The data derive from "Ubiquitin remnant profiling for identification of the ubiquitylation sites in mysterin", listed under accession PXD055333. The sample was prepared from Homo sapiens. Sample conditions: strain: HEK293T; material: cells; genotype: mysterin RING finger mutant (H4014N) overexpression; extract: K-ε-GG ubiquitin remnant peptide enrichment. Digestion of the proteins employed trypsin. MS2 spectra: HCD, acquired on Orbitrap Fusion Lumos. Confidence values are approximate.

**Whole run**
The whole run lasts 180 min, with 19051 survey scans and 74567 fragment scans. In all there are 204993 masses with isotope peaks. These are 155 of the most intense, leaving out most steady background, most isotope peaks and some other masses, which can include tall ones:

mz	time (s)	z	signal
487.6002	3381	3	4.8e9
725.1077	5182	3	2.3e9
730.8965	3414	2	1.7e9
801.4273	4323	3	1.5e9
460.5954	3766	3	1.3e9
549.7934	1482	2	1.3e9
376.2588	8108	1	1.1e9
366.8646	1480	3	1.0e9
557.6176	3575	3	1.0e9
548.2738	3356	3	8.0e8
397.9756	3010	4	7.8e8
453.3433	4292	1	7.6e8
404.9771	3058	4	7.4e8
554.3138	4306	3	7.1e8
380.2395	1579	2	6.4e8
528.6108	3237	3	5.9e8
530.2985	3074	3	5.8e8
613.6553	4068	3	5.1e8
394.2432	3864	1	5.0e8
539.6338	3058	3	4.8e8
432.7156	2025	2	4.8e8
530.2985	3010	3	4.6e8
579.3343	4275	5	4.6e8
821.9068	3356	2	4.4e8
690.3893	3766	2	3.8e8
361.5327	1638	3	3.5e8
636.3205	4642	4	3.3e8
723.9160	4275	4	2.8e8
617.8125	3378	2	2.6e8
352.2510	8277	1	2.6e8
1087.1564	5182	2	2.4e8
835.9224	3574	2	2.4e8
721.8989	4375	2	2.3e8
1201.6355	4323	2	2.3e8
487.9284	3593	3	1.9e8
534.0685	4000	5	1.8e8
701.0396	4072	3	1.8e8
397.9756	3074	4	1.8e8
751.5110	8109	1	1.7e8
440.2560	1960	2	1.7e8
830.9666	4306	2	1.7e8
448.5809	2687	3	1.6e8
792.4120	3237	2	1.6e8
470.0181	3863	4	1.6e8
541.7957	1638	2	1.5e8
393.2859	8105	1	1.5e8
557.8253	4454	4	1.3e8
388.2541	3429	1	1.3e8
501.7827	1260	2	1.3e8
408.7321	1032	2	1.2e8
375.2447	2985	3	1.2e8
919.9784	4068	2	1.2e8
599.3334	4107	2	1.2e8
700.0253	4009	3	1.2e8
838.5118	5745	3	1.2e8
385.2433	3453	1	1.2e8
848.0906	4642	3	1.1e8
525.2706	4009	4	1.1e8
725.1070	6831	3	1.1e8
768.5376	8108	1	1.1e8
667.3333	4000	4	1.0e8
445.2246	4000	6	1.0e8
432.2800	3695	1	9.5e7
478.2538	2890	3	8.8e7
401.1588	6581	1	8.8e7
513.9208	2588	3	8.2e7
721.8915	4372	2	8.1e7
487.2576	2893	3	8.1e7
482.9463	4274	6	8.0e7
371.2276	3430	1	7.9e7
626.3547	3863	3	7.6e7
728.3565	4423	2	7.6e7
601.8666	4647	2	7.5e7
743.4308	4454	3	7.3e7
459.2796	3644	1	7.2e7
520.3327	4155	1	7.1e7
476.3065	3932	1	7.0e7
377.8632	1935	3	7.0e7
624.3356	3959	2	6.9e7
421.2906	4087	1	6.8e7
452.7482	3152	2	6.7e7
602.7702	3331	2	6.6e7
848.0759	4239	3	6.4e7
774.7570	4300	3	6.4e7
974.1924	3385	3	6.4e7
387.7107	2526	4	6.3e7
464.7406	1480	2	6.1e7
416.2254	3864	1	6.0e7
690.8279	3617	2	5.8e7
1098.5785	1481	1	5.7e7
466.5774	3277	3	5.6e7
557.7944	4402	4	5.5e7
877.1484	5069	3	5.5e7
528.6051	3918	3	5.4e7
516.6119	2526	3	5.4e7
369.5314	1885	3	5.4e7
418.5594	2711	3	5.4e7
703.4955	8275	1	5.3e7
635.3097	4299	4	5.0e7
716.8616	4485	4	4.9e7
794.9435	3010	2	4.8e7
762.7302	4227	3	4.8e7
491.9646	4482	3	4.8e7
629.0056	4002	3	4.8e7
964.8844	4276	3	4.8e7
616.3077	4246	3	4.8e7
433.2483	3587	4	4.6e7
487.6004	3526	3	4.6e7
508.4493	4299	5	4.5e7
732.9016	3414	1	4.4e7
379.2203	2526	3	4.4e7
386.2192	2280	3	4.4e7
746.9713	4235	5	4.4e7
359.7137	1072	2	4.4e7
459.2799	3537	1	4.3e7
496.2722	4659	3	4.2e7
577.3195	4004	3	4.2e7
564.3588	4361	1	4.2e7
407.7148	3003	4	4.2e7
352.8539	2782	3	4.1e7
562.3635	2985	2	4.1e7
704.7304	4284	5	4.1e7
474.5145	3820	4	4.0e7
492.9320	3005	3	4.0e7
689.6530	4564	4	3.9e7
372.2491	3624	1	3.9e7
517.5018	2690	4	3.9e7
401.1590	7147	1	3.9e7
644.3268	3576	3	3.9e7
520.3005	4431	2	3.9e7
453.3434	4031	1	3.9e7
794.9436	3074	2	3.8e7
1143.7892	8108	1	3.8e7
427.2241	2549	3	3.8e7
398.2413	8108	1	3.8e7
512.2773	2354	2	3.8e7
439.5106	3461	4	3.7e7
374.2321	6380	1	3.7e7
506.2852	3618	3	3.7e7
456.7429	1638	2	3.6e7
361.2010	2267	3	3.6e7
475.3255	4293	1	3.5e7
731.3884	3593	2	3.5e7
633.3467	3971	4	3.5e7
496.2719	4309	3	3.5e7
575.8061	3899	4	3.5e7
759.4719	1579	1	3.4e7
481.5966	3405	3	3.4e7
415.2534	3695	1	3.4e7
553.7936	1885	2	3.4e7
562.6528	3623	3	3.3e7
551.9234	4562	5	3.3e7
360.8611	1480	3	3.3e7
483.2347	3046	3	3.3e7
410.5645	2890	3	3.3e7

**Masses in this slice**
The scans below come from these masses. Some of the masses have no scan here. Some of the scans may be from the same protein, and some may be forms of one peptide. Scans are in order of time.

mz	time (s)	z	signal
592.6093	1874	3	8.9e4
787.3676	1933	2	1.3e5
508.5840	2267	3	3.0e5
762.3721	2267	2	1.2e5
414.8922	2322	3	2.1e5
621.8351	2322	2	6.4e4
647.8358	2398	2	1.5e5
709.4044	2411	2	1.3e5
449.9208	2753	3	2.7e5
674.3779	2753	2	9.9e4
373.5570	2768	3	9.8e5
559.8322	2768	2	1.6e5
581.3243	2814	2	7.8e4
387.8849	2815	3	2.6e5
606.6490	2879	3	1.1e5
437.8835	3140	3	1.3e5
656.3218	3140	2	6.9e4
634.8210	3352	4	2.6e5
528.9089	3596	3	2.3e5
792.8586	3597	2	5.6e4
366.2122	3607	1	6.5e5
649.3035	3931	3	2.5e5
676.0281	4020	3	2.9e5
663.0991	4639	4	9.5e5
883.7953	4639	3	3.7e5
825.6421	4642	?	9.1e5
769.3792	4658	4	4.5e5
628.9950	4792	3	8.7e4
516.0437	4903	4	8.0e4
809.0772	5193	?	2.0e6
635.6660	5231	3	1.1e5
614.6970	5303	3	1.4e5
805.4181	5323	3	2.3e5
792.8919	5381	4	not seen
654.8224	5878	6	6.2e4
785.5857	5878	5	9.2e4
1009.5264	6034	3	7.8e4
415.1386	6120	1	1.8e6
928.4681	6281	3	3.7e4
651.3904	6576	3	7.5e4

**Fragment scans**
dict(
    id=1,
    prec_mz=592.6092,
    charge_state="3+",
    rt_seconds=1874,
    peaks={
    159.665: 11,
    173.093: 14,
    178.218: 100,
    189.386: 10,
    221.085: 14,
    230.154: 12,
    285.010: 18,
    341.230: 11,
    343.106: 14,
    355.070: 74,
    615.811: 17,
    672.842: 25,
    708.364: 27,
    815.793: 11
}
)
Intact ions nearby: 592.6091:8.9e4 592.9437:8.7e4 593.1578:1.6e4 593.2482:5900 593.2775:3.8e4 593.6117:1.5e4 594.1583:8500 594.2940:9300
Interpretation: EAC(cam)ANENAHKDFK(gg)K
ID confidence: unlikely, 30%
Other contenders: EAC(cam)ANENAHK(gg)DFKK - unlikely, 15%; EAC(cam)ANENAHKDFKK(gg) - unlikely, 15%
From: RNA-binding protein FXR1 (FXR1, P51114), if the peptide is right
Annotated peaks (best match):
y11++: 708.364
y10++: 672.842
y9++: 615.811
b3-H2O: 343.106
a2: 173.093

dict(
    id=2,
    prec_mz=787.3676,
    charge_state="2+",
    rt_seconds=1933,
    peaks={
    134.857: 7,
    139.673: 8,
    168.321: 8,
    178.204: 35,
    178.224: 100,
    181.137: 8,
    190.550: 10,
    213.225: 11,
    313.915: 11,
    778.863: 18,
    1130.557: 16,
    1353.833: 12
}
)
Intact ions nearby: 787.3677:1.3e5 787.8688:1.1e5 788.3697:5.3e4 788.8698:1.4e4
Interpretation: NEEATK(gg)HLEC(cam)TK
ID confidence: possible, 50%
Other contenders: NEEATKHLEC(cam)TK(gg) - unlikely, 5%
From: RNA-binding protein FXR1 (FXR1, P51114), if the peptide is right
Annotated peaks (best match):
prec-NH3++: 778.863
y8: 1130.557

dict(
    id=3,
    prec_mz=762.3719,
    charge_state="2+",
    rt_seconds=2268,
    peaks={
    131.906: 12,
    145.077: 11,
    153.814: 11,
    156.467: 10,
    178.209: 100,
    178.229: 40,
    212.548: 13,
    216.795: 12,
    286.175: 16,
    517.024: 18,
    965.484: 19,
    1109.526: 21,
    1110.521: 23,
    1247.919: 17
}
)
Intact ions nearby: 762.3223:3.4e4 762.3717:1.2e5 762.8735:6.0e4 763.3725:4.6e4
Interpretation: LATEGSSGATEK(gg)MK
ID confidence: possible, 55%
Other contenders: LATEGSSGATEKMK(gg) - unlikely, 5%
From: BSD domain-containing protein 1 (BSDC1, Q9NW68), if the peptide is right
Annotated peaks (best match):
y10 M+1: 1110.521
y10: 1109.526
y8: 965.484
b3: 286.175

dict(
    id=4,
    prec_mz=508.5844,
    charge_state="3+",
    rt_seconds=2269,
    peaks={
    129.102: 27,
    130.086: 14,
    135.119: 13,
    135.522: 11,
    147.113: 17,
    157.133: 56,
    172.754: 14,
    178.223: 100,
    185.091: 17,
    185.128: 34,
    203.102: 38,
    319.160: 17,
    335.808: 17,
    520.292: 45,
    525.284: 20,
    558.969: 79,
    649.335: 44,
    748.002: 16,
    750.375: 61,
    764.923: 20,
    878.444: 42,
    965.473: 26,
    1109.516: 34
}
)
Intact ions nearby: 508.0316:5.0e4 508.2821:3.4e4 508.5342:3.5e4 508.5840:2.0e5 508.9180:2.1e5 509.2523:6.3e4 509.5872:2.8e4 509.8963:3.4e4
Interpretation: LATEGSSGATEK(gg)MK
ID confidence: confident, 99%
From: BSD domain-containing protein 1 (BSDC1, Q9NW68)
Annotated peaks:
y5: 750.375
a2: 157.133
y3: 520.292
y4: 649.335
y7: 878.444
y10: 1109.516
b2: 185.128
y1-H2O: 129.102
y8: 965.473
y1: 147.113
y1-NH3: 130.086

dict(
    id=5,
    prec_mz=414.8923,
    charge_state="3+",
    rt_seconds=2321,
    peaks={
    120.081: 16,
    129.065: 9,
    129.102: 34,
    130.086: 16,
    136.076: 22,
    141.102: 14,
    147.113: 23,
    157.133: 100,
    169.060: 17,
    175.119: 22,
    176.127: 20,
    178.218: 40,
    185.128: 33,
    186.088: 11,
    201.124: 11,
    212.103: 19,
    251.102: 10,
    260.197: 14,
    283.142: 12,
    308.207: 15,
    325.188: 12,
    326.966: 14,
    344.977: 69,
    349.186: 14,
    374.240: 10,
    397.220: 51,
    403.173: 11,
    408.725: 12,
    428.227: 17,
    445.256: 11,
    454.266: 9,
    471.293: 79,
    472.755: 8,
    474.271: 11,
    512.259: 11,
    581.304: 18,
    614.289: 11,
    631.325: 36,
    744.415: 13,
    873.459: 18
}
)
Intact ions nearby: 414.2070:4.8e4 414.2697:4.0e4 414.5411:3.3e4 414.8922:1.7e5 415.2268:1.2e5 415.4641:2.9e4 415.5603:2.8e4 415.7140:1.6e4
Interpretation: ALGQK(gg)C(cam)PNLK
ID confidence: confident, 99%
From: F-box/LRR-repeat protein 12 (FBXL12, Q9NXK8)
Annotated peaks:
a2: 157.133
y4: 471.293
y5: 631.325
y1-H2O: 129.102
b2: 185.128
y1: 147.113
y6: 873.459
internal GQK(gg): 428.227
y1-NH3: 130.086
y2: 260.197
internal PNL: 325.188
y3: 374.240
y4-NH3: 454.266

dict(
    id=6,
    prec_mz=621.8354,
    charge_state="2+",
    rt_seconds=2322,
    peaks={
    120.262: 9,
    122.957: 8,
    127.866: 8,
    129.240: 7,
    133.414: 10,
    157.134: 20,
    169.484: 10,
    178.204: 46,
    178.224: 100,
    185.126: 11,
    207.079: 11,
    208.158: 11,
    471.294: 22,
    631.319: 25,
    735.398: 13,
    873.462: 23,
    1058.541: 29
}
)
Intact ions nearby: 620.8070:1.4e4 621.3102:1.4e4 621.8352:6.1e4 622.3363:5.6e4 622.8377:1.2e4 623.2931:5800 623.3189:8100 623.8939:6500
The same neutral mass as scan 5, at another charge and at about the same time. Recurring here: that scan's b2, y4, y5 and y6.
Interpretation: ALGQK(gg)C(cam)PNLK
ID confidence: probable, 90%
From: F-box/LRR-repeat protein 12 (FBXL12, Q9NXK8)
Annotated peaks:
y8: 1058.541
y5: 631.319
y6: 873.462
y4: 471.294
a2: 157.134
b2: 185.126

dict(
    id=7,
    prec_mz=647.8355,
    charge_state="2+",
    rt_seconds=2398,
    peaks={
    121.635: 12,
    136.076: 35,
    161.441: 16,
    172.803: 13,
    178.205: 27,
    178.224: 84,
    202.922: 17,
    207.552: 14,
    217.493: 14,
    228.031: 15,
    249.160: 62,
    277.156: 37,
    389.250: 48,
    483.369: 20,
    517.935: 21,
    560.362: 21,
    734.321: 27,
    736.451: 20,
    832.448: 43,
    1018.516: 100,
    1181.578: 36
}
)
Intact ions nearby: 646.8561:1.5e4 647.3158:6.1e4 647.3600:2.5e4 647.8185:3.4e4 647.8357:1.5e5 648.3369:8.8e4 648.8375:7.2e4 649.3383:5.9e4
Interpretation: IYGESADAVK(gg)K
ID confidence: likely, 70%
Other contenders: IYGESADAVKK(gg) - unlikely, 15%
From: RNA-binding protein FXR1 (FXR1, P51114)
Annotated peaks (best match):
y9: 1018.516
a2: 249.160
y2: 389.250
y7: 832.448
b2: 277.156
y10: 1181.578
Imm-Y: 136.076

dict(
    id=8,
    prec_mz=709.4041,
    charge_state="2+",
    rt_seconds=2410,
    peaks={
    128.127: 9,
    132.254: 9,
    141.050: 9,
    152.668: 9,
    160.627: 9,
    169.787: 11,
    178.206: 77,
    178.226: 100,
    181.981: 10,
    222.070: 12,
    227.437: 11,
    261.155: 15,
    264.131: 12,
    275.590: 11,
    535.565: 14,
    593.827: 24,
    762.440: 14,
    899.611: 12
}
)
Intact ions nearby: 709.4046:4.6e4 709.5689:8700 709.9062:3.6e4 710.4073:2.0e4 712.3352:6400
Interpretation: LTQAK(gg)SSTLINK
ID confidence: possible, 60%
From: Kinetochore-associated protein 1 (KNTC1, P50748), if the peptide is right
Annotated peaks:
y10-NH3++: 593.827
y2: 261.155
y7: 762.440

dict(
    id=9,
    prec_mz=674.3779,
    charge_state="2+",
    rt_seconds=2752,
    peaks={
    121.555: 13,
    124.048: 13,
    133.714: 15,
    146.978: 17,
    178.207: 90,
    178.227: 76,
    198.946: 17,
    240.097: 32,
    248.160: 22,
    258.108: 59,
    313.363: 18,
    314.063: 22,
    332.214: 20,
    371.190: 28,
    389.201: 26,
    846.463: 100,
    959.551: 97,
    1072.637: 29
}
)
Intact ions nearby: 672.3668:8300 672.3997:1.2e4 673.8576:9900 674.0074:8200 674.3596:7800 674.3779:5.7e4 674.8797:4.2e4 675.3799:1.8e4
Interpretation: SSTLINK(gg)EITK
ID confidence: probable, 90%
From: Kinetochore-associated protein 1 (KNTC1, P50748)
Annotated peaks:
y6: 846.463
y7: 959.551
b3-H2O: 258.108
y8: 1072.637
b4-H2O: 371.190
b4: 389.201
y2: 248.160

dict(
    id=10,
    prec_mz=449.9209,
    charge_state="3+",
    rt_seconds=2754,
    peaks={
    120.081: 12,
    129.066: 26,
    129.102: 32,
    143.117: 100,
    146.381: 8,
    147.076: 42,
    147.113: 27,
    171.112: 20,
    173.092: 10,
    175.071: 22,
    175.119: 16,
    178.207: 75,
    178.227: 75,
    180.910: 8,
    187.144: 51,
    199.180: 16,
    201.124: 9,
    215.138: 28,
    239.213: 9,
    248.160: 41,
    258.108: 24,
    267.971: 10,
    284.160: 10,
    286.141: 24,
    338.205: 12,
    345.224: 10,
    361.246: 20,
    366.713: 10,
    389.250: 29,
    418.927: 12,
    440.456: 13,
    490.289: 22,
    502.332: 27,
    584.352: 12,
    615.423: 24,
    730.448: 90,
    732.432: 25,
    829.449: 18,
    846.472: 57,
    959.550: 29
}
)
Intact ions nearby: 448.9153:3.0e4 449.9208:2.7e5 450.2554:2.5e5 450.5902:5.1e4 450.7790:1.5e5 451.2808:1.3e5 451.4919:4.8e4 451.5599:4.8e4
Same neutral mass as scan 9, at another charge and at about the same time. Recurring here: that scan's y2, y6 and y7.
Interpretation: SSTLINK(gg)EITK
ID confidence: confident, 99%
From: Kinetochore-associated protein 1 (KNTC1, P50748)
Annotated peaks:
y6: 846.472
a2: 147.076
y2: 248.160
y1-H2O: 129.102
y7: 959.550
y1: 147.113
y5: 732.432
b3-H2O: 258.108
b2: 175.071
y4: 490.289
y3: 361.246
y6-NH3: 829.449
y5++: 366.713

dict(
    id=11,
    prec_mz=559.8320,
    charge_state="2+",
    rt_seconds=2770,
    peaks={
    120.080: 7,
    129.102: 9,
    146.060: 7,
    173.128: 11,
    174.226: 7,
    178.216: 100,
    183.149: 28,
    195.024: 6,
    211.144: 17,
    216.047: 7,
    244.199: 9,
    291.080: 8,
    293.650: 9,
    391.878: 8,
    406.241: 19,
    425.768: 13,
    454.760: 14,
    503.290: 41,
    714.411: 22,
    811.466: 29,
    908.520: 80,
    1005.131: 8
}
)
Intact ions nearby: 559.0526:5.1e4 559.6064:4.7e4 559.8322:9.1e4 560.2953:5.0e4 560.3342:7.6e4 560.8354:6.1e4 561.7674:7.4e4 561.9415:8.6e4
Interpretation: LPPPPDIK(gg)K
ID confidence: probable, 95%
From: RNA-binding protein FXR1 (FXR1, P51114)
Annotated peaks:
y7: 908.520
y8++: 503.290
y6: 811.466
a2: 183.149
y5: 714.411
y6++: 406.241
b2: 211.144
y7++: 454.760
y1-H2O: 129.102

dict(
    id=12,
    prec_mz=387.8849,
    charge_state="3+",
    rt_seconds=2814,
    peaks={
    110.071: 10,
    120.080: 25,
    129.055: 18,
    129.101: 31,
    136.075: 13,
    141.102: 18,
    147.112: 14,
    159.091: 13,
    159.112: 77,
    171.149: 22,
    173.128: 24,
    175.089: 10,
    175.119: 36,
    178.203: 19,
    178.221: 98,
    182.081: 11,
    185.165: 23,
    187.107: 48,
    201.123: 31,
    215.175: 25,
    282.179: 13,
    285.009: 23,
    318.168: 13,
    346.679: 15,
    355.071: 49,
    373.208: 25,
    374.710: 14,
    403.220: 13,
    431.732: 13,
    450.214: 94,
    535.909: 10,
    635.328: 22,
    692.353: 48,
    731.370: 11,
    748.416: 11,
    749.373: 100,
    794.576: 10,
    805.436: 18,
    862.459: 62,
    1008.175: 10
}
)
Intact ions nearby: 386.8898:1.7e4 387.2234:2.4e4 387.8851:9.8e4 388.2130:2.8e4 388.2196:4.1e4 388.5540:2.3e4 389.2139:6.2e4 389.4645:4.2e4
Interpretation: ISVLGK(gg)GSMR
ID confidence: confident, 99%
From: KH domain-containing, RNA-binding, signal transduction-associated protein 1 (KHDRBS1, Q07666)
Annotated peaks:
y6: 749.373
y4: 450.214
y7: 862.459
y5: 692.353
y1: 175.119
b2: 201.123
a2: 173.128
y5++: 346.679
y7++: 431.732
b3-H2O: 282.179
y6-H2O: 731.370

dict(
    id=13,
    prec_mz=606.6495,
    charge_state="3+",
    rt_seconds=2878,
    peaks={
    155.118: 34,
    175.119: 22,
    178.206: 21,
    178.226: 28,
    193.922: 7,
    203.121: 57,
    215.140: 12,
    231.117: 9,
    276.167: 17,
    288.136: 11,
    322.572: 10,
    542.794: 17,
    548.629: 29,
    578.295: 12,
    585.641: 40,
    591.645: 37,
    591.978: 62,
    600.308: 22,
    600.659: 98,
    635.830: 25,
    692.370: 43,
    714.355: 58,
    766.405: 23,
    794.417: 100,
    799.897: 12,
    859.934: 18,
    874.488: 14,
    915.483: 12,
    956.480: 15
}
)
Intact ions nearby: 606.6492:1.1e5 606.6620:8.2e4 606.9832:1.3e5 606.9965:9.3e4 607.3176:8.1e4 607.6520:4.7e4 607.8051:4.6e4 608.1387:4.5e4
Interpretation: VMGFLADKK(gg)PEQGQR
ID confidence: likely, 80%
Other contenders: VMGFLADK(gg)KPEQGQR - unlikely, 20%
From: Cleavage and polyadenylation specificity factor subunit 3 (CPSF3, Q9UKF6)
Annotated peaks (best match):
y13++: 794.417
y6: 714.355
a2: 203.121
y11++: 692.370
y10++: 635.830
y9++: 600.308
y1: 175.119
y14++: 859.934
y8++: 542.794
y7: 956.480
b3: 288.136
b2: 231.117

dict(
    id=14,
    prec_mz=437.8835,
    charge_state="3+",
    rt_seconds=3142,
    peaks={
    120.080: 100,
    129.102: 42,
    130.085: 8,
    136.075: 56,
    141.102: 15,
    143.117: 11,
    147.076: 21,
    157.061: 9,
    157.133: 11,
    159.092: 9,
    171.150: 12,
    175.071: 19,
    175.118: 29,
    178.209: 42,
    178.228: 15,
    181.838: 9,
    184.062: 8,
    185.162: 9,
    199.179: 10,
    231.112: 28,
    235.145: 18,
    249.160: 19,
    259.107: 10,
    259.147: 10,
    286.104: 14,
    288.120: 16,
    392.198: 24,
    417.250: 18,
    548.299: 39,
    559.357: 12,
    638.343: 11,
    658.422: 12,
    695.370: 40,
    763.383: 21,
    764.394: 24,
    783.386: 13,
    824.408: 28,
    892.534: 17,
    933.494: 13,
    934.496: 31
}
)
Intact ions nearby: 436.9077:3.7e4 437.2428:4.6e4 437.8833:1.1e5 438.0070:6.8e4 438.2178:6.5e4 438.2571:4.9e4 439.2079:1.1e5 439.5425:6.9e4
Interpretation: SSEALEFMK(gg)R
ID confidence: confident, 99%
From: BSD domain-containing protein 1 (BSDC1, Q9NW68)
Annotated peaks:
Imm-F: 120.080
y4: 695.370
y3: 548.299
y1: 175.118
y5: 824.408
a2: 147.076
b2: 175.071
y2: 417.250
internal SEA: 288.120
b3-H2O: 286.104
b2-H2O: 157.061

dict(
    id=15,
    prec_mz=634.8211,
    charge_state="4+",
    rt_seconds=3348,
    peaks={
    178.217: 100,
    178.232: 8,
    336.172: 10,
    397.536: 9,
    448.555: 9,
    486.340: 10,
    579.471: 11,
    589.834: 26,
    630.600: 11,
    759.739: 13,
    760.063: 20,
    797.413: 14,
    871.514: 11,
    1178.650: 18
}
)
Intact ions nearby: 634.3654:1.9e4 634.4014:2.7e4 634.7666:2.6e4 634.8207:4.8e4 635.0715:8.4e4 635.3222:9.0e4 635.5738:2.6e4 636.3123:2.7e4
Interpretation: MQSPHAK(gg)ESFTPTEEHVLVVR
ID confidence: possible, 60%
From: a variant or close relative of Sphingomyelin phosphodiesterase 4 (SMPD4, Q9NXE4), if the peptide is right
Annotated peaks:
y10++: 589.834
y10: 1178.650
y19+++: 759.739
y4: 486.340

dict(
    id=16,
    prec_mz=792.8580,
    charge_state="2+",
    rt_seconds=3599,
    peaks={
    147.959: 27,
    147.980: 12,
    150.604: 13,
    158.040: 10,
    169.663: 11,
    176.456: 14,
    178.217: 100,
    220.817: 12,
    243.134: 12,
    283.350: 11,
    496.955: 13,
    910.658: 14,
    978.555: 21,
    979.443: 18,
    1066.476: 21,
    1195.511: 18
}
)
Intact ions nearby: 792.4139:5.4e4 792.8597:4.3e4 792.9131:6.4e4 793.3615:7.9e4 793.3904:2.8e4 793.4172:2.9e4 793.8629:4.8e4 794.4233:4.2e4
Interpretation: ELFESWC(cam)TDK(gg)R
ID confidence: probable, 90%
From: Cleavage and polyadenylation specificity factor subunit 3 (CPSF3, Q9UKF6)
Annotated peaks:
y7: 1066.476
y6: 979.443
y8: 1195.511
b2: 243.134

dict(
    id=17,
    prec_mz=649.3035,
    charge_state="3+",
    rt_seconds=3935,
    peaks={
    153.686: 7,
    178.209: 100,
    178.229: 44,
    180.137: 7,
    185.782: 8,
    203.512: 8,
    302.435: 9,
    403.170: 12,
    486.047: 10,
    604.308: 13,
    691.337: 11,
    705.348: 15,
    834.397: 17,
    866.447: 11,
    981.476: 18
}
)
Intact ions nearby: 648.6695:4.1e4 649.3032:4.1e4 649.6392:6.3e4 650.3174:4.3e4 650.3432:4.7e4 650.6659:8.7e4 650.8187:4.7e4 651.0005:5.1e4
Interpretation: C(cam)SSK(gg)STSLFETAWEAK
ID confidence: probable, 90%
From: Kinetochore-associated protein 1 (KNTC1, P50748)
Annotated peaks:
y8: 981.476
y7: 834.397
y6: 705.348
y5: 604.308

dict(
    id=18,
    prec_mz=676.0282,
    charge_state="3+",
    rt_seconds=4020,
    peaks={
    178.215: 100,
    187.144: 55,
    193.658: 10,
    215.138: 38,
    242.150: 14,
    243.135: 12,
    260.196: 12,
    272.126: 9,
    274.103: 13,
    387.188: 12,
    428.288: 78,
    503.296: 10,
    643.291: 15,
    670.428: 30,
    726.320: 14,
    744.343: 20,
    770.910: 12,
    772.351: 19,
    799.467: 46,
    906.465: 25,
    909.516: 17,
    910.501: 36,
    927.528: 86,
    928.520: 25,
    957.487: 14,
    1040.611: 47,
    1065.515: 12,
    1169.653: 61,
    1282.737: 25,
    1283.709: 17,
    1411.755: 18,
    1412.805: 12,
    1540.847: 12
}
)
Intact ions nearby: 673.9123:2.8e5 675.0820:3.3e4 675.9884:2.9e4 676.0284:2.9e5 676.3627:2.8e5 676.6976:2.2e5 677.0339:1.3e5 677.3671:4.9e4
Interpretation: LTGDVEELEIQEK(gg)PALK
ID confidence: confident, 99%
From: Cleavage and polyadenylation specificity factor subunit 3 (CPSF3, Q9UKF6)
Annotated peaks:
y7: 927.528
y4: 428.288
y9: 1169.653
a2: 187.144
y8: 1040.611
y6: 799.467
b2: 215.138
y7-NH3: 910.501
y5: 670.428
y10: 1282.737
y15++: 906.465
b7: 744.343
y7-H2O: 909.516
internal IQ: 242.150
b7-H2O: 726.320
internal TGD: 274.103
b4: 387.188
y12++: 770.910
internal EL: 243.135
y2: 260.196
internal GDV: 272.126

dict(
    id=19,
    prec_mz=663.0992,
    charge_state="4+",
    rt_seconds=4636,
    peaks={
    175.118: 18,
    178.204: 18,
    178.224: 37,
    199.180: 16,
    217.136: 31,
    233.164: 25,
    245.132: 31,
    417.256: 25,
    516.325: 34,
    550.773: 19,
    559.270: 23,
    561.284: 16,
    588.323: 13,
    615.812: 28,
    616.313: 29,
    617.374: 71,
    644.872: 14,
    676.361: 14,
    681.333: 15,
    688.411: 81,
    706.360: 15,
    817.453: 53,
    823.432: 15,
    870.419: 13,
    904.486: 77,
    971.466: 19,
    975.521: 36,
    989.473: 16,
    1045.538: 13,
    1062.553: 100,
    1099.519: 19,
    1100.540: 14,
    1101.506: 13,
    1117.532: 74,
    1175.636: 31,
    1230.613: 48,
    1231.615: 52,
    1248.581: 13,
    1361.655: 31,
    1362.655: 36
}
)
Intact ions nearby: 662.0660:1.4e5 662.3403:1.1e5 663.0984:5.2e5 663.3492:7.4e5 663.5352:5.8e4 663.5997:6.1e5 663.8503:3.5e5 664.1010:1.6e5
Interpretation: IFYHPETTQLMILSASEATVK(gg)R
ID confidence: confident, 99%
From: RNA-binding protein FXR1 (FXR1, P51114)
Annotated peaks:
y9: 1062.553
y5: 688.411
y7: 904.486
b9: 1117.532
y4: 617.374
y6: 817.453
b10 M+1: 1231.615
b10: 1230.613
y8: 975.521
b11 M+1: 1362.655
y3: 516.325
internal LM-CO: 217.136
internal LM: 245.132
y10: 1175.636
b11: 1361.655
b10++ M+1: 616.313
b10++: 615.812
y2: 417.256
a2: 233.164
b9++: 559.270
b8-H2O: 971.466
b9-H2O: 1099.519
y1: 175.118
b8: 989.473
b4: 561.284
b11++: 681.333
y10++: 588.323
b7-H2O: 870.419

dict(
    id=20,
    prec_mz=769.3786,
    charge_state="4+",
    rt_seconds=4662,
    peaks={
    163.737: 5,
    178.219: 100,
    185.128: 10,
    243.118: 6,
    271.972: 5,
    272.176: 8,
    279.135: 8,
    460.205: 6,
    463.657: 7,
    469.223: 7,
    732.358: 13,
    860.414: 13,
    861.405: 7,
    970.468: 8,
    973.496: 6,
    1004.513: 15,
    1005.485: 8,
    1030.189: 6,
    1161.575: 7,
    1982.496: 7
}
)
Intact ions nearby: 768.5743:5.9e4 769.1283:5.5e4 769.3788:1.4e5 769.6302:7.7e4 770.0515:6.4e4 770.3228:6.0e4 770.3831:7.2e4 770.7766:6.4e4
Interpretation: WLC(cam)PSTKPGEK(gg)PSELFELQEDEALR with an M+1 precursor
ID confidence: unlikely, 30%
Other contenders: WLC(cam)PSTK(gg)PGEKPSELFELQEDEALR with an M+1 precursor - unlikely, 25%
From: Kinetochore-associated protein 1 (KNTC1, P50748), if the peptide is right
Annotated peaks (best match):
y6: 732.358
y7: 860.414
b8: 970.468
a2: 272.176
b3: 460.205
y8: 973.496

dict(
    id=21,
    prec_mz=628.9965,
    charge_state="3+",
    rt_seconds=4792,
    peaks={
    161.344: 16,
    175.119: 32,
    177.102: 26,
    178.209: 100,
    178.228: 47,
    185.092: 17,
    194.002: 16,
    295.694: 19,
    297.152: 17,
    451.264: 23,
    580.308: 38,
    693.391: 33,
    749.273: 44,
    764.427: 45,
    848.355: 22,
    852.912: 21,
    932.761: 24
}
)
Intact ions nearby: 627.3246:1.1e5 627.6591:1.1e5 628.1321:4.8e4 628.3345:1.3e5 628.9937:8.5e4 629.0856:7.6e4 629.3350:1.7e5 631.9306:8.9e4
Interpretation: KTDEYLEK(gg)ALEYLR
ID confidence: possible, 55%
Other contenders: K(gg)TDEYLEKALEYLR - unlikely, 35%
From: Sphingomyelin phosphodiesterase 4 (SMPD4, Q9NXE4)
Annotated peaks (best match):
y6: 764.427
y4: 580.308
y5: 693.391
y1: 175.119
y3: 451.264

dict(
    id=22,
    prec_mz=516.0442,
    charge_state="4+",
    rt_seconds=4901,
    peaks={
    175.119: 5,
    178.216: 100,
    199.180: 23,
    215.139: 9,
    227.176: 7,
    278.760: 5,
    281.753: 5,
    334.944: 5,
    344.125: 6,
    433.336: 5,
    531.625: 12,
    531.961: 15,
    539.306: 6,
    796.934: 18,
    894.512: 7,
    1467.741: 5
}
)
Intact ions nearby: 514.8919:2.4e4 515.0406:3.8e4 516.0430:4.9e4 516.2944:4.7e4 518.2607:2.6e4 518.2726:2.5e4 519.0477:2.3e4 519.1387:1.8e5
Interpretation: IILEPMDLK(gg)IIEHNIR
ID confidence: probable, 90%
From: Protein polybromo-1 (PBRM1, Q86U86)
Annotated peaks:
a2: 199.180
y12++: 796.934
y12+++ M+1: 531.961
y12+++: 531.625
b2: 227.176
y7: 894.512
y4: 539.306
y1: 175.119

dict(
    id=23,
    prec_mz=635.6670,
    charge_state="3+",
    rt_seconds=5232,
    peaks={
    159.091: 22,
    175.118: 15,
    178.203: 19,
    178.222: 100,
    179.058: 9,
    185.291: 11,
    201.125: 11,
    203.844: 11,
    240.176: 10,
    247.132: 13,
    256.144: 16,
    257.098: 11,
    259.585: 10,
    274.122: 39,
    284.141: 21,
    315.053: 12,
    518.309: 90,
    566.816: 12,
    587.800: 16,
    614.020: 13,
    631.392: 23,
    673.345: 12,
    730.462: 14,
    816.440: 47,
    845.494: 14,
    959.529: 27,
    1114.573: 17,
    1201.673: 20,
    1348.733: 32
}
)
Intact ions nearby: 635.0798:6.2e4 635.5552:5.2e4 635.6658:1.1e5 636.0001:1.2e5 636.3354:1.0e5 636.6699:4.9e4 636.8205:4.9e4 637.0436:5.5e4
Interpretation: LC(cam)PWFK(gg)NDVIPFVR
ID confidence: confident, 99%
From: Kinetochore-associated protein 1 (KNTC1, P50748)
Annotated peaks:
y4: 518.309
y12++: 816.440
b2: 274.122
y10: 1348.733
y8: 959.529
y5: 631.392
Imm-W: 159.091
internal PW: 284.141
y9: 1201.673
internal PW-CO: 256.144
y1: 175.118
y7: 845.494
y6: 730.462
internal PWFK(gg): 673.345

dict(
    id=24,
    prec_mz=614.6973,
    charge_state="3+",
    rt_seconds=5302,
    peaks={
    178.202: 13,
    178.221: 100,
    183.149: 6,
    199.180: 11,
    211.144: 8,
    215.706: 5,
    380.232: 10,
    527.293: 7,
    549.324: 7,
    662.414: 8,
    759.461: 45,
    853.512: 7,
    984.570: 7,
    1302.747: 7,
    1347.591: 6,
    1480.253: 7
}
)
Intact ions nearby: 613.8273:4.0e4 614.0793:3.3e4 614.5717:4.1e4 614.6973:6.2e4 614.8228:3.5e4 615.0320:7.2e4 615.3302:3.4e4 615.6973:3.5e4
Interpretation: LLAK(gg)ALEMVPLLTSTK
ID confidence: probable, 90%
From: Kinetochore-associated protein 1 (KNTC1, P50748)
Annotated peaks:
y7: 759.461
a2: 199.180
y7++: 380.232
internal PL: 211.144
y6: 662.414
b8: 984.570
y5: 549.324
y12: 1302.747
b7: 853.512
internal PL-CO: 183.149

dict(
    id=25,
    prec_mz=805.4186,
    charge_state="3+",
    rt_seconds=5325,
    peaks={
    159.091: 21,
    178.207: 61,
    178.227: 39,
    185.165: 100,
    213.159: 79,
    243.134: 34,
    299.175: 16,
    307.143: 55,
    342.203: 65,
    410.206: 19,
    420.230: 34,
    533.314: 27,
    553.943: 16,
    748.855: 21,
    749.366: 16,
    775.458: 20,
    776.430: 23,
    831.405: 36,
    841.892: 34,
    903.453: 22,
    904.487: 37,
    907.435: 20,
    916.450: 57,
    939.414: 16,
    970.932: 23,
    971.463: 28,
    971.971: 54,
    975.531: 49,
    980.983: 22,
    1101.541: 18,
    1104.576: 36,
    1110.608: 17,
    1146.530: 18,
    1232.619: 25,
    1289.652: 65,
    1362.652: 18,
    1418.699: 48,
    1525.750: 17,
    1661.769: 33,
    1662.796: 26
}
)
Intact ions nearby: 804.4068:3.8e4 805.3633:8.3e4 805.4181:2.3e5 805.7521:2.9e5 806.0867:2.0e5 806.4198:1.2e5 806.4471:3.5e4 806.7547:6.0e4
Interpretation: VLELQGLGWEGQEAEK(gg)ILC(cam)K
ID confidence: confident, 99%
From: F-box/LRR-repeat protein 12 (FBXL12, Q9NXK8)
Annotated peaks:
a2: 185.165
b2: 213.159
b3: 342.203
y10: 1289.652
y15++: 916.450
y2: 307.143
y16-NH3++: 971.971
y7: 975.531
y11: 1418.699
y6: 904.487
y13++: 831.405
y8: 1104.576
internal LE: 243.134
y3: 420.230
y13: 1661.769
y16-H2O++: 971.463
y4: 533.314
y9: 1232.619
Imm-W: 159.091
y15-H2O++: 907.435
y5: 775.458
y18++: 1101.541

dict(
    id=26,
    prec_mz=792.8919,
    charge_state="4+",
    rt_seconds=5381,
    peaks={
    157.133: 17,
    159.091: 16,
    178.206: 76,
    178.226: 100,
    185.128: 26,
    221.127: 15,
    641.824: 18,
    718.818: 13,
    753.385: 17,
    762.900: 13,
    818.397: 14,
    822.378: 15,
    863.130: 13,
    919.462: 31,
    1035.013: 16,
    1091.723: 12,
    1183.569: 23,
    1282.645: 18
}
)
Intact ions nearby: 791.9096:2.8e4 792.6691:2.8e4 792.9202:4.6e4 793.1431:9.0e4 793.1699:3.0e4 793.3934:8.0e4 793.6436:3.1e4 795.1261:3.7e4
Interpretation: LALSSVDASEQTEWQQLVDDAK(gg)ENLHK
ID confidence: possible, 55%
From: Kinetochore-associated protein 1 (KNTC1, P50748), if the peptide is right
Annotated peaks:
y14++: 919.462
b2: 185.128
y9: 1183.569
y10++: 641.824
y10: 1282.645
y12-H2O++: 753.385
a2: 157.133
Imm-W: 159.091

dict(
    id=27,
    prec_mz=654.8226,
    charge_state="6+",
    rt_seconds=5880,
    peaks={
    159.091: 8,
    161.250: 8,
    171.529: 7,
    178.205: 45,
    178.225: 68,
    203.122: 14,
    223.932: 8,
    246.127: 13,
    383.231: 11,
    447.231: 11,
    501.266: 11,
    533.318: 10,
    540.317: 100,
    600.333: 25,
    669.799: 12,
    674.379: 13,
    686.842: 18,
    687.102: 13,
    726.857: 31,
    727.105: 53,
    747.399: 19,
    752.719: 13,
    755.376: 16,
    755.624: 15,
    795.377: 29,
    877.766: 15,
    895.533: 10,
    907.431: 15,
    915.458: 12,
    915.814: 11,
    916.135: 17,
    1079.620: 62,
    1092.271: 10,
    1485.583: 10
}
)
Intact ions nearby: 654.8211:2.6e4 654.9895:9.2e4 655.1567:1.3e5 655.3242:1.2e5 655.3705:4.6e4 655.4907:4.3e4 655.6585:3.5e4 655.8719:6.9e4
Interpretation: KVDSAVFC(cam)LC(cam)LDDFPIKDLVHLSHNMLHGDGTNR
ID confidence: possible, 60%
From: Carnitine O-palmitoyltransferase 2, mitochondrial (CPT2, P23786), if the peptide is right
Annotated peaks:
b6: 600.333
b7: 747.399
y23+++: 877.766
b8: 907.431
y12++: 669.799
y24+++: 915.458
b5: 501.266
y4: 447.231

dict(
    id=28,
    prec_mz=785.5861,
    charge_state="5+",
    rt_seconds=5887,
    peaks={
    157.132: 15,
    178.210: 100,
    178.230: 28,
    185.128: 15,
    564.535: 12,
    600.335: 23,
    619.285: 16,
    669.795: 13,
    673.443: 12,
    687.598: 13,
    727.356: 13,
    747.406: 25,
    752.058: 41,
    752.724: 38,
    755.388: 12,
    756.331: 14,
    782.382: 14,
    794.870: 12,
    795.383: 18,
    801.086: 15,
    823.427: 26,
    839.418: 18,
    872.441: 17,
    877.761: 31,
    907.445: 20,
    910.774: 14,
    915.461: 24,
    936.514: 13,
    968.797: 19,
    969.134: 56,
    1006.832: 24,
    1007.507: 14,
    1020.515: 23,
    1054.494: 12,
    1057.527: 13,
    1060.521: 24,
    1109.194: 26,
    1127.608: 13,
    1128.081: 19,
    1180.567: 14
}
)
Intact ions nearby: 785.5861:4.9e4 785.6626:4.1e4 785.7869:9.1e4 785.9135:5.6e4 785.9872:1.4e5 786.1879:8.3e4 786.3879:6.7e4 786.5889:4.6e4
Interpretation: KVDSAVFC(cam)LC(cam)LDDFPIKDLVHLSHNMLHGDGTNR
ID confidence: probable, 90%
From: Carnitine O-palmitoyltransferase 2, mitochondrial (CPT2, P23786)
Annotated peaks:
y25+++ M+1: 969.134
y20+++: 752.058
y23+++: 877.761
b7: 747.406
y24+++: 915.461
b6: 600.335
b9: 1020.515
b8: 907.445
y25+++: 968.797
y22+++: 839.418
y6: 619.285
y21+++: 801.086
b10: 1180.567
y7: 756.331
y12++: 669.795
y14++: 794.870

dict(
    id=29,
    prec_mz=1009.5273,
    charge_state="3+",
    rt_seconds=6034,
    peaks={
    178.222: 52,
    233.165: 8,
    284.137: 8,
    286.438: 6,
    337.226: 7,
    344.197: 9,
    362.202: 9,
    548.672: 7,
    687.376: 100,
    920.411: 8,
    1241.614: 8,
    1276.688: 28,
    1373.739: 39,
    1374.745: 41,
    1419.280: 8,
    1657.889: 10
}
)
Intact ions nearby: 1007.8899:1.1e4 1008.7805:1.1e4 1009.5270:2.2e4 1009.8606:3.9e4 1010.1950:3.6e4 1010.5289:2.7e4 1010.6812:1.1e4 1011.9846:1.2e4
Interpretation: LFTAPTFTGSFLSPWPPAVTDASFK(gg)VK
ID confidence: possible, 50%
Other contenders: LFTAPTFTGSFLSPWPPAVTDASFKVK(gg) - unlikely, 5%
From: Sphingomyelin phosphodiesterase 4 (SMPD4, Q9NXE4), if the peptide is right
Annotated peaks (best match):
y12++: 687.376
y12 M+1: 1374.745
y12: 1373.739
y11: 1276.688
b3: 362.202
b3-H2O: 344.197
internal PW: 284.137
a2: 233.165

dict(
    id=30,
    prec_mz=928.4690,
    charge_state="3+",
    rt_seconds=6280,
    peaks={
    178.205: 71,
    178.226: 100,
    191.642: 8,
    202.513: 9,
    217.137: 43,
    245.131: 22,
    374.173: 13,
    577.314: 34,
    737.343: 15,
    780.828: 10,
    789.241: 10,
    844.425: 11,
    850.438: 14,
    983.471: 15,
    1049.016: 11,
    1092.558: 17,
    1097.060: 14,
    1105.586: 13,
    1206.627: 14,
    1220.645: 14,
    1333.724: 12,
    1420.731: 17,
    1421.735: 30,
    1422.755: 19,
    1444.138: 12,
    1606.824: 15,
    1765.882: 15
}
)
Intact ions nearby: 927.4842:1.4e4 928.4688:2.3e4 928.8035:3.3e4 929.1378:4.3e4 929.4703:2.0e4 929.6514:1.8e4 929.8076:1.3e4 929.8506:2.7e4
Interpretation: MLESLLNSMSASVSLQK(gg)LC(cam)PWFK
ID confidence: confident, 99%
From: Kinetochore-associated protein 1 (KNTC1, P50748)
Annotated peaks:
a2: 217.137
y4: 577.314
b2: 245.131
y7: 1092.558
y10: 1420.731
y5: 737.343
y16-NH3++: 983.471
y12: 1606.824
y6: 850.438
y18-NH3++: 1097.060
y8: 1220.645
b3: 374.173
y9: 1333.724
y17++: 1049.016

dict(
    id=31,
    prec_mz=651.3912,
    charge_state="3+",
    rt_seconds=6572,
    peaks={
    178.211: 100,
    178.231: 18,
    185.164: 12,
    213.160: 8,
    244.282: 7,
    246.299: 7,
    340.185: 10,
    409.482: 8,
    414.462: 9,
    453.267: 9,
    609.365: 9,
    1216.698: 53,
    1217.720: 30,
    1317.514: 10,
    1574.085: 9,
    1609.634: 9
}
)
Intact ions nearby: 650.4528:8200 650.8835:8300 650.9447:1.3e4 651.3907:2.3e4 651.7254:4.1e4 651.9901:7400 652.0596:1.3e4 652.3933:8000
Interpretation: VLAPELIPSILEK(gg)FIR
ID confidence: possible, 60%
From: Kinetochore-associated protein 1 (KNTC1, P50748), if the peptide is right
Annotated peaks:
y9: 1216.698
a2: 185.164
internal PEL: 340.185
b2: 213.160

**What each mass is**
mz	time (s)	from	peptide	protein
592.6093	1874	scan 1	EAC(cam)ANENAHKDFK(gg)K (only a guess)	FXR1, if the peptide is right
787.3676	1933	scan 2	NEEATK(gg)HLEC(cam)TK (uncertain)	FXR1, if the peptide is right
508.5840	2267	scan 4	LATEGSSGATEK(gg)MK	BSDC1
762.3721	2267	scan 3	LATEGSSGATEK(gg)MK (uncertain)	BSDC1, if the peptide is right
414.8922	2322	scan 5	ALGQK(gg)C(cam)PNLK	FBXL12
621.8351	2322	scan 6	ALGQK(gg)C(cam)PNLK	FBXL12
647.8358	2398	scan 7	IYGESADAVK(gg)K (site uncertain)	FXR1
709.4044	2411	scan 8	LTQAK(gg)SSTLINK (uncertain)	KNTC1, if the peptide is right
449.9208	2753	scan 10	SSTLINK(gg)EITK	KNTC1
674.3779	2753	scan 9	SSTLINK(gg)EITK	KNTC1
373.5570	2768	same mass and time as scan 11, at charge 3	LPPPPDIK(gg)K	FXR1
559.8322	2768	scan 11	LPPPPDIK(gg)K	FXR1
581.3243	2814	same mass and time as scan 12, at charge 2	ISVLGK(gg)GSMR	KHDRBS1
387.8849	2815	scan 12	ISVLGK(gg)GSMR	KHDRBS1
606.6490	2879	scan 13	VMGFLADKK(gg)PEQGQR (site uncertain)	CPSF3
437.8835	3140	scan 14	SSEALEFMK(gg)R	BSDC1
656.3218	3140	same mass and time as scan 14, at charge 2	SSEALEFMK(gg)R	BSDC1
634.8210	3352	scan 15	MQSPHAK(gg)ESFTPTEEHVLVVR (uncertain)	a variant or close relative of SMPD4, if the peptide is right
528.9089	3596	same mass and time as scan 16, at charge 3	ELFESWC(cam)TDK(gg)R	CPSF3
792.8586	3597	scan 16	ELFESWC(cam)TDK(gg)R	CPSF3
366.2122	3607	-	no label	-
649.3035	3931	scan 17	C(cam)SSK(gg)STSLFETAWEAK	KNTC1
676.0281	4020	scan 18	LTGDVEELEIQEK(gg)PALK	CPSF3
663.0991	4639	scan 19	IFYHPETTQLMILSASEATVK(gg)R	FXR1
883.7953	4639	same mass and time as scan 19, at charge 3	IFYHPETTQLMILSASEATVK(gg)R	FXR1
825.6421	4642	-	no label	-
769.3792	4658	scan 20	WLC(cam)PSTKPGEK(gg)PSELFELQEDEALR with an M+1 precursor (only a guess)	KNTC1, if the peptide is right
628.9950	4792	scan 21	KTDEYLEK(gg)ALEYLR (site uncertain)	SMPD4
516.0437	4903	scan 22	IILEPMDLK(gg)IIEHNIR	PBRM1
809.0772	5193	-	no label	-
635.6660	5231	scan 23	LC(cam)PWFK(gg)NDVIPFVR	KNTC1
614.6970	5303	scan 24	LLAK(gg)ALEMVPLLTSTK	KNTC1
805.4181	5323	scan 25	VLELQGLGWEGQEAEK(gg)ILC(cam)K	FBXL12
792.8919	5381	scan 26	LALSSVDASEQTEWQQLVDDAK(gg)ENLHK (uncertain)	KNTC1, if the peptide is right
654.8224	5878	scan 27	KVDSAVFC(cam)LC(cam)LDDFPIKDLVHLSHNMLHGDGTNR (uncertain)	CPT2, if the peptide is right
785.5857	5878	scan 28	KVDSAVFC(cam)LC(cam)LDDFPIKDLVHLSHNMLHGDGTNR	CPT2
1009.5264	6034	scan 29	LFTAPTFTGSFLSPWPPAVTDASFK(gg)VK (uncertain)	SMPD4, if the peptide is right
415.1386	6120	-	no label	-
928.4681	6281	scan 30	MLESLLNSMSASVSLQK(gg)LC(cam)PWFK	KNTC1
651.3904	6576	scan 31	VLAPELIPSILEK(gg)FIR (uncertain)	KNTC1, if the peptide is right

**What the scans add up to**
- Scans 4 and 14: 2 peptides of BSD domain-containing protein 1 (BSDC1, Q9NW68). These scans cover residues 25-34 and 62-75 of its 430 residues. Scan 3 may belong here too.
- Scans 5, 6 and 25: 2 peptides of F-box/LRR-repeat protein 12 (FBXL12, Q9NXK8). These scans cover residues 96-105 and 286-305 of its 326 residues.
- Scans 7, 11 and 19: 3 peptides of RNA-binding protein FXR1 (FXR1, P51114). These scans cover residues 49-57, 159-180 and 264-274 of its 621 residues. Scans 1 and 2 may belong here too.
- Scans 9, 10, 17, 23, 24 and 30: 5 peptides of Kinetochore-associated protein 1 (KNTC1, P50748). These scans cover residues 583-613, 767-782, 1494-1509 and 1659-1669 of its 2209 residues. Scans 8, 20, 26 and 31 may belong here too.
- Scans 13, 16 and 18: 3 peptides of Cleavage and polyadenylation specificity factor subunit 3 (CPSF3, Q9UKF6). These scans cover residues 339-349, 466-480 and 533-549 of its 684 residues.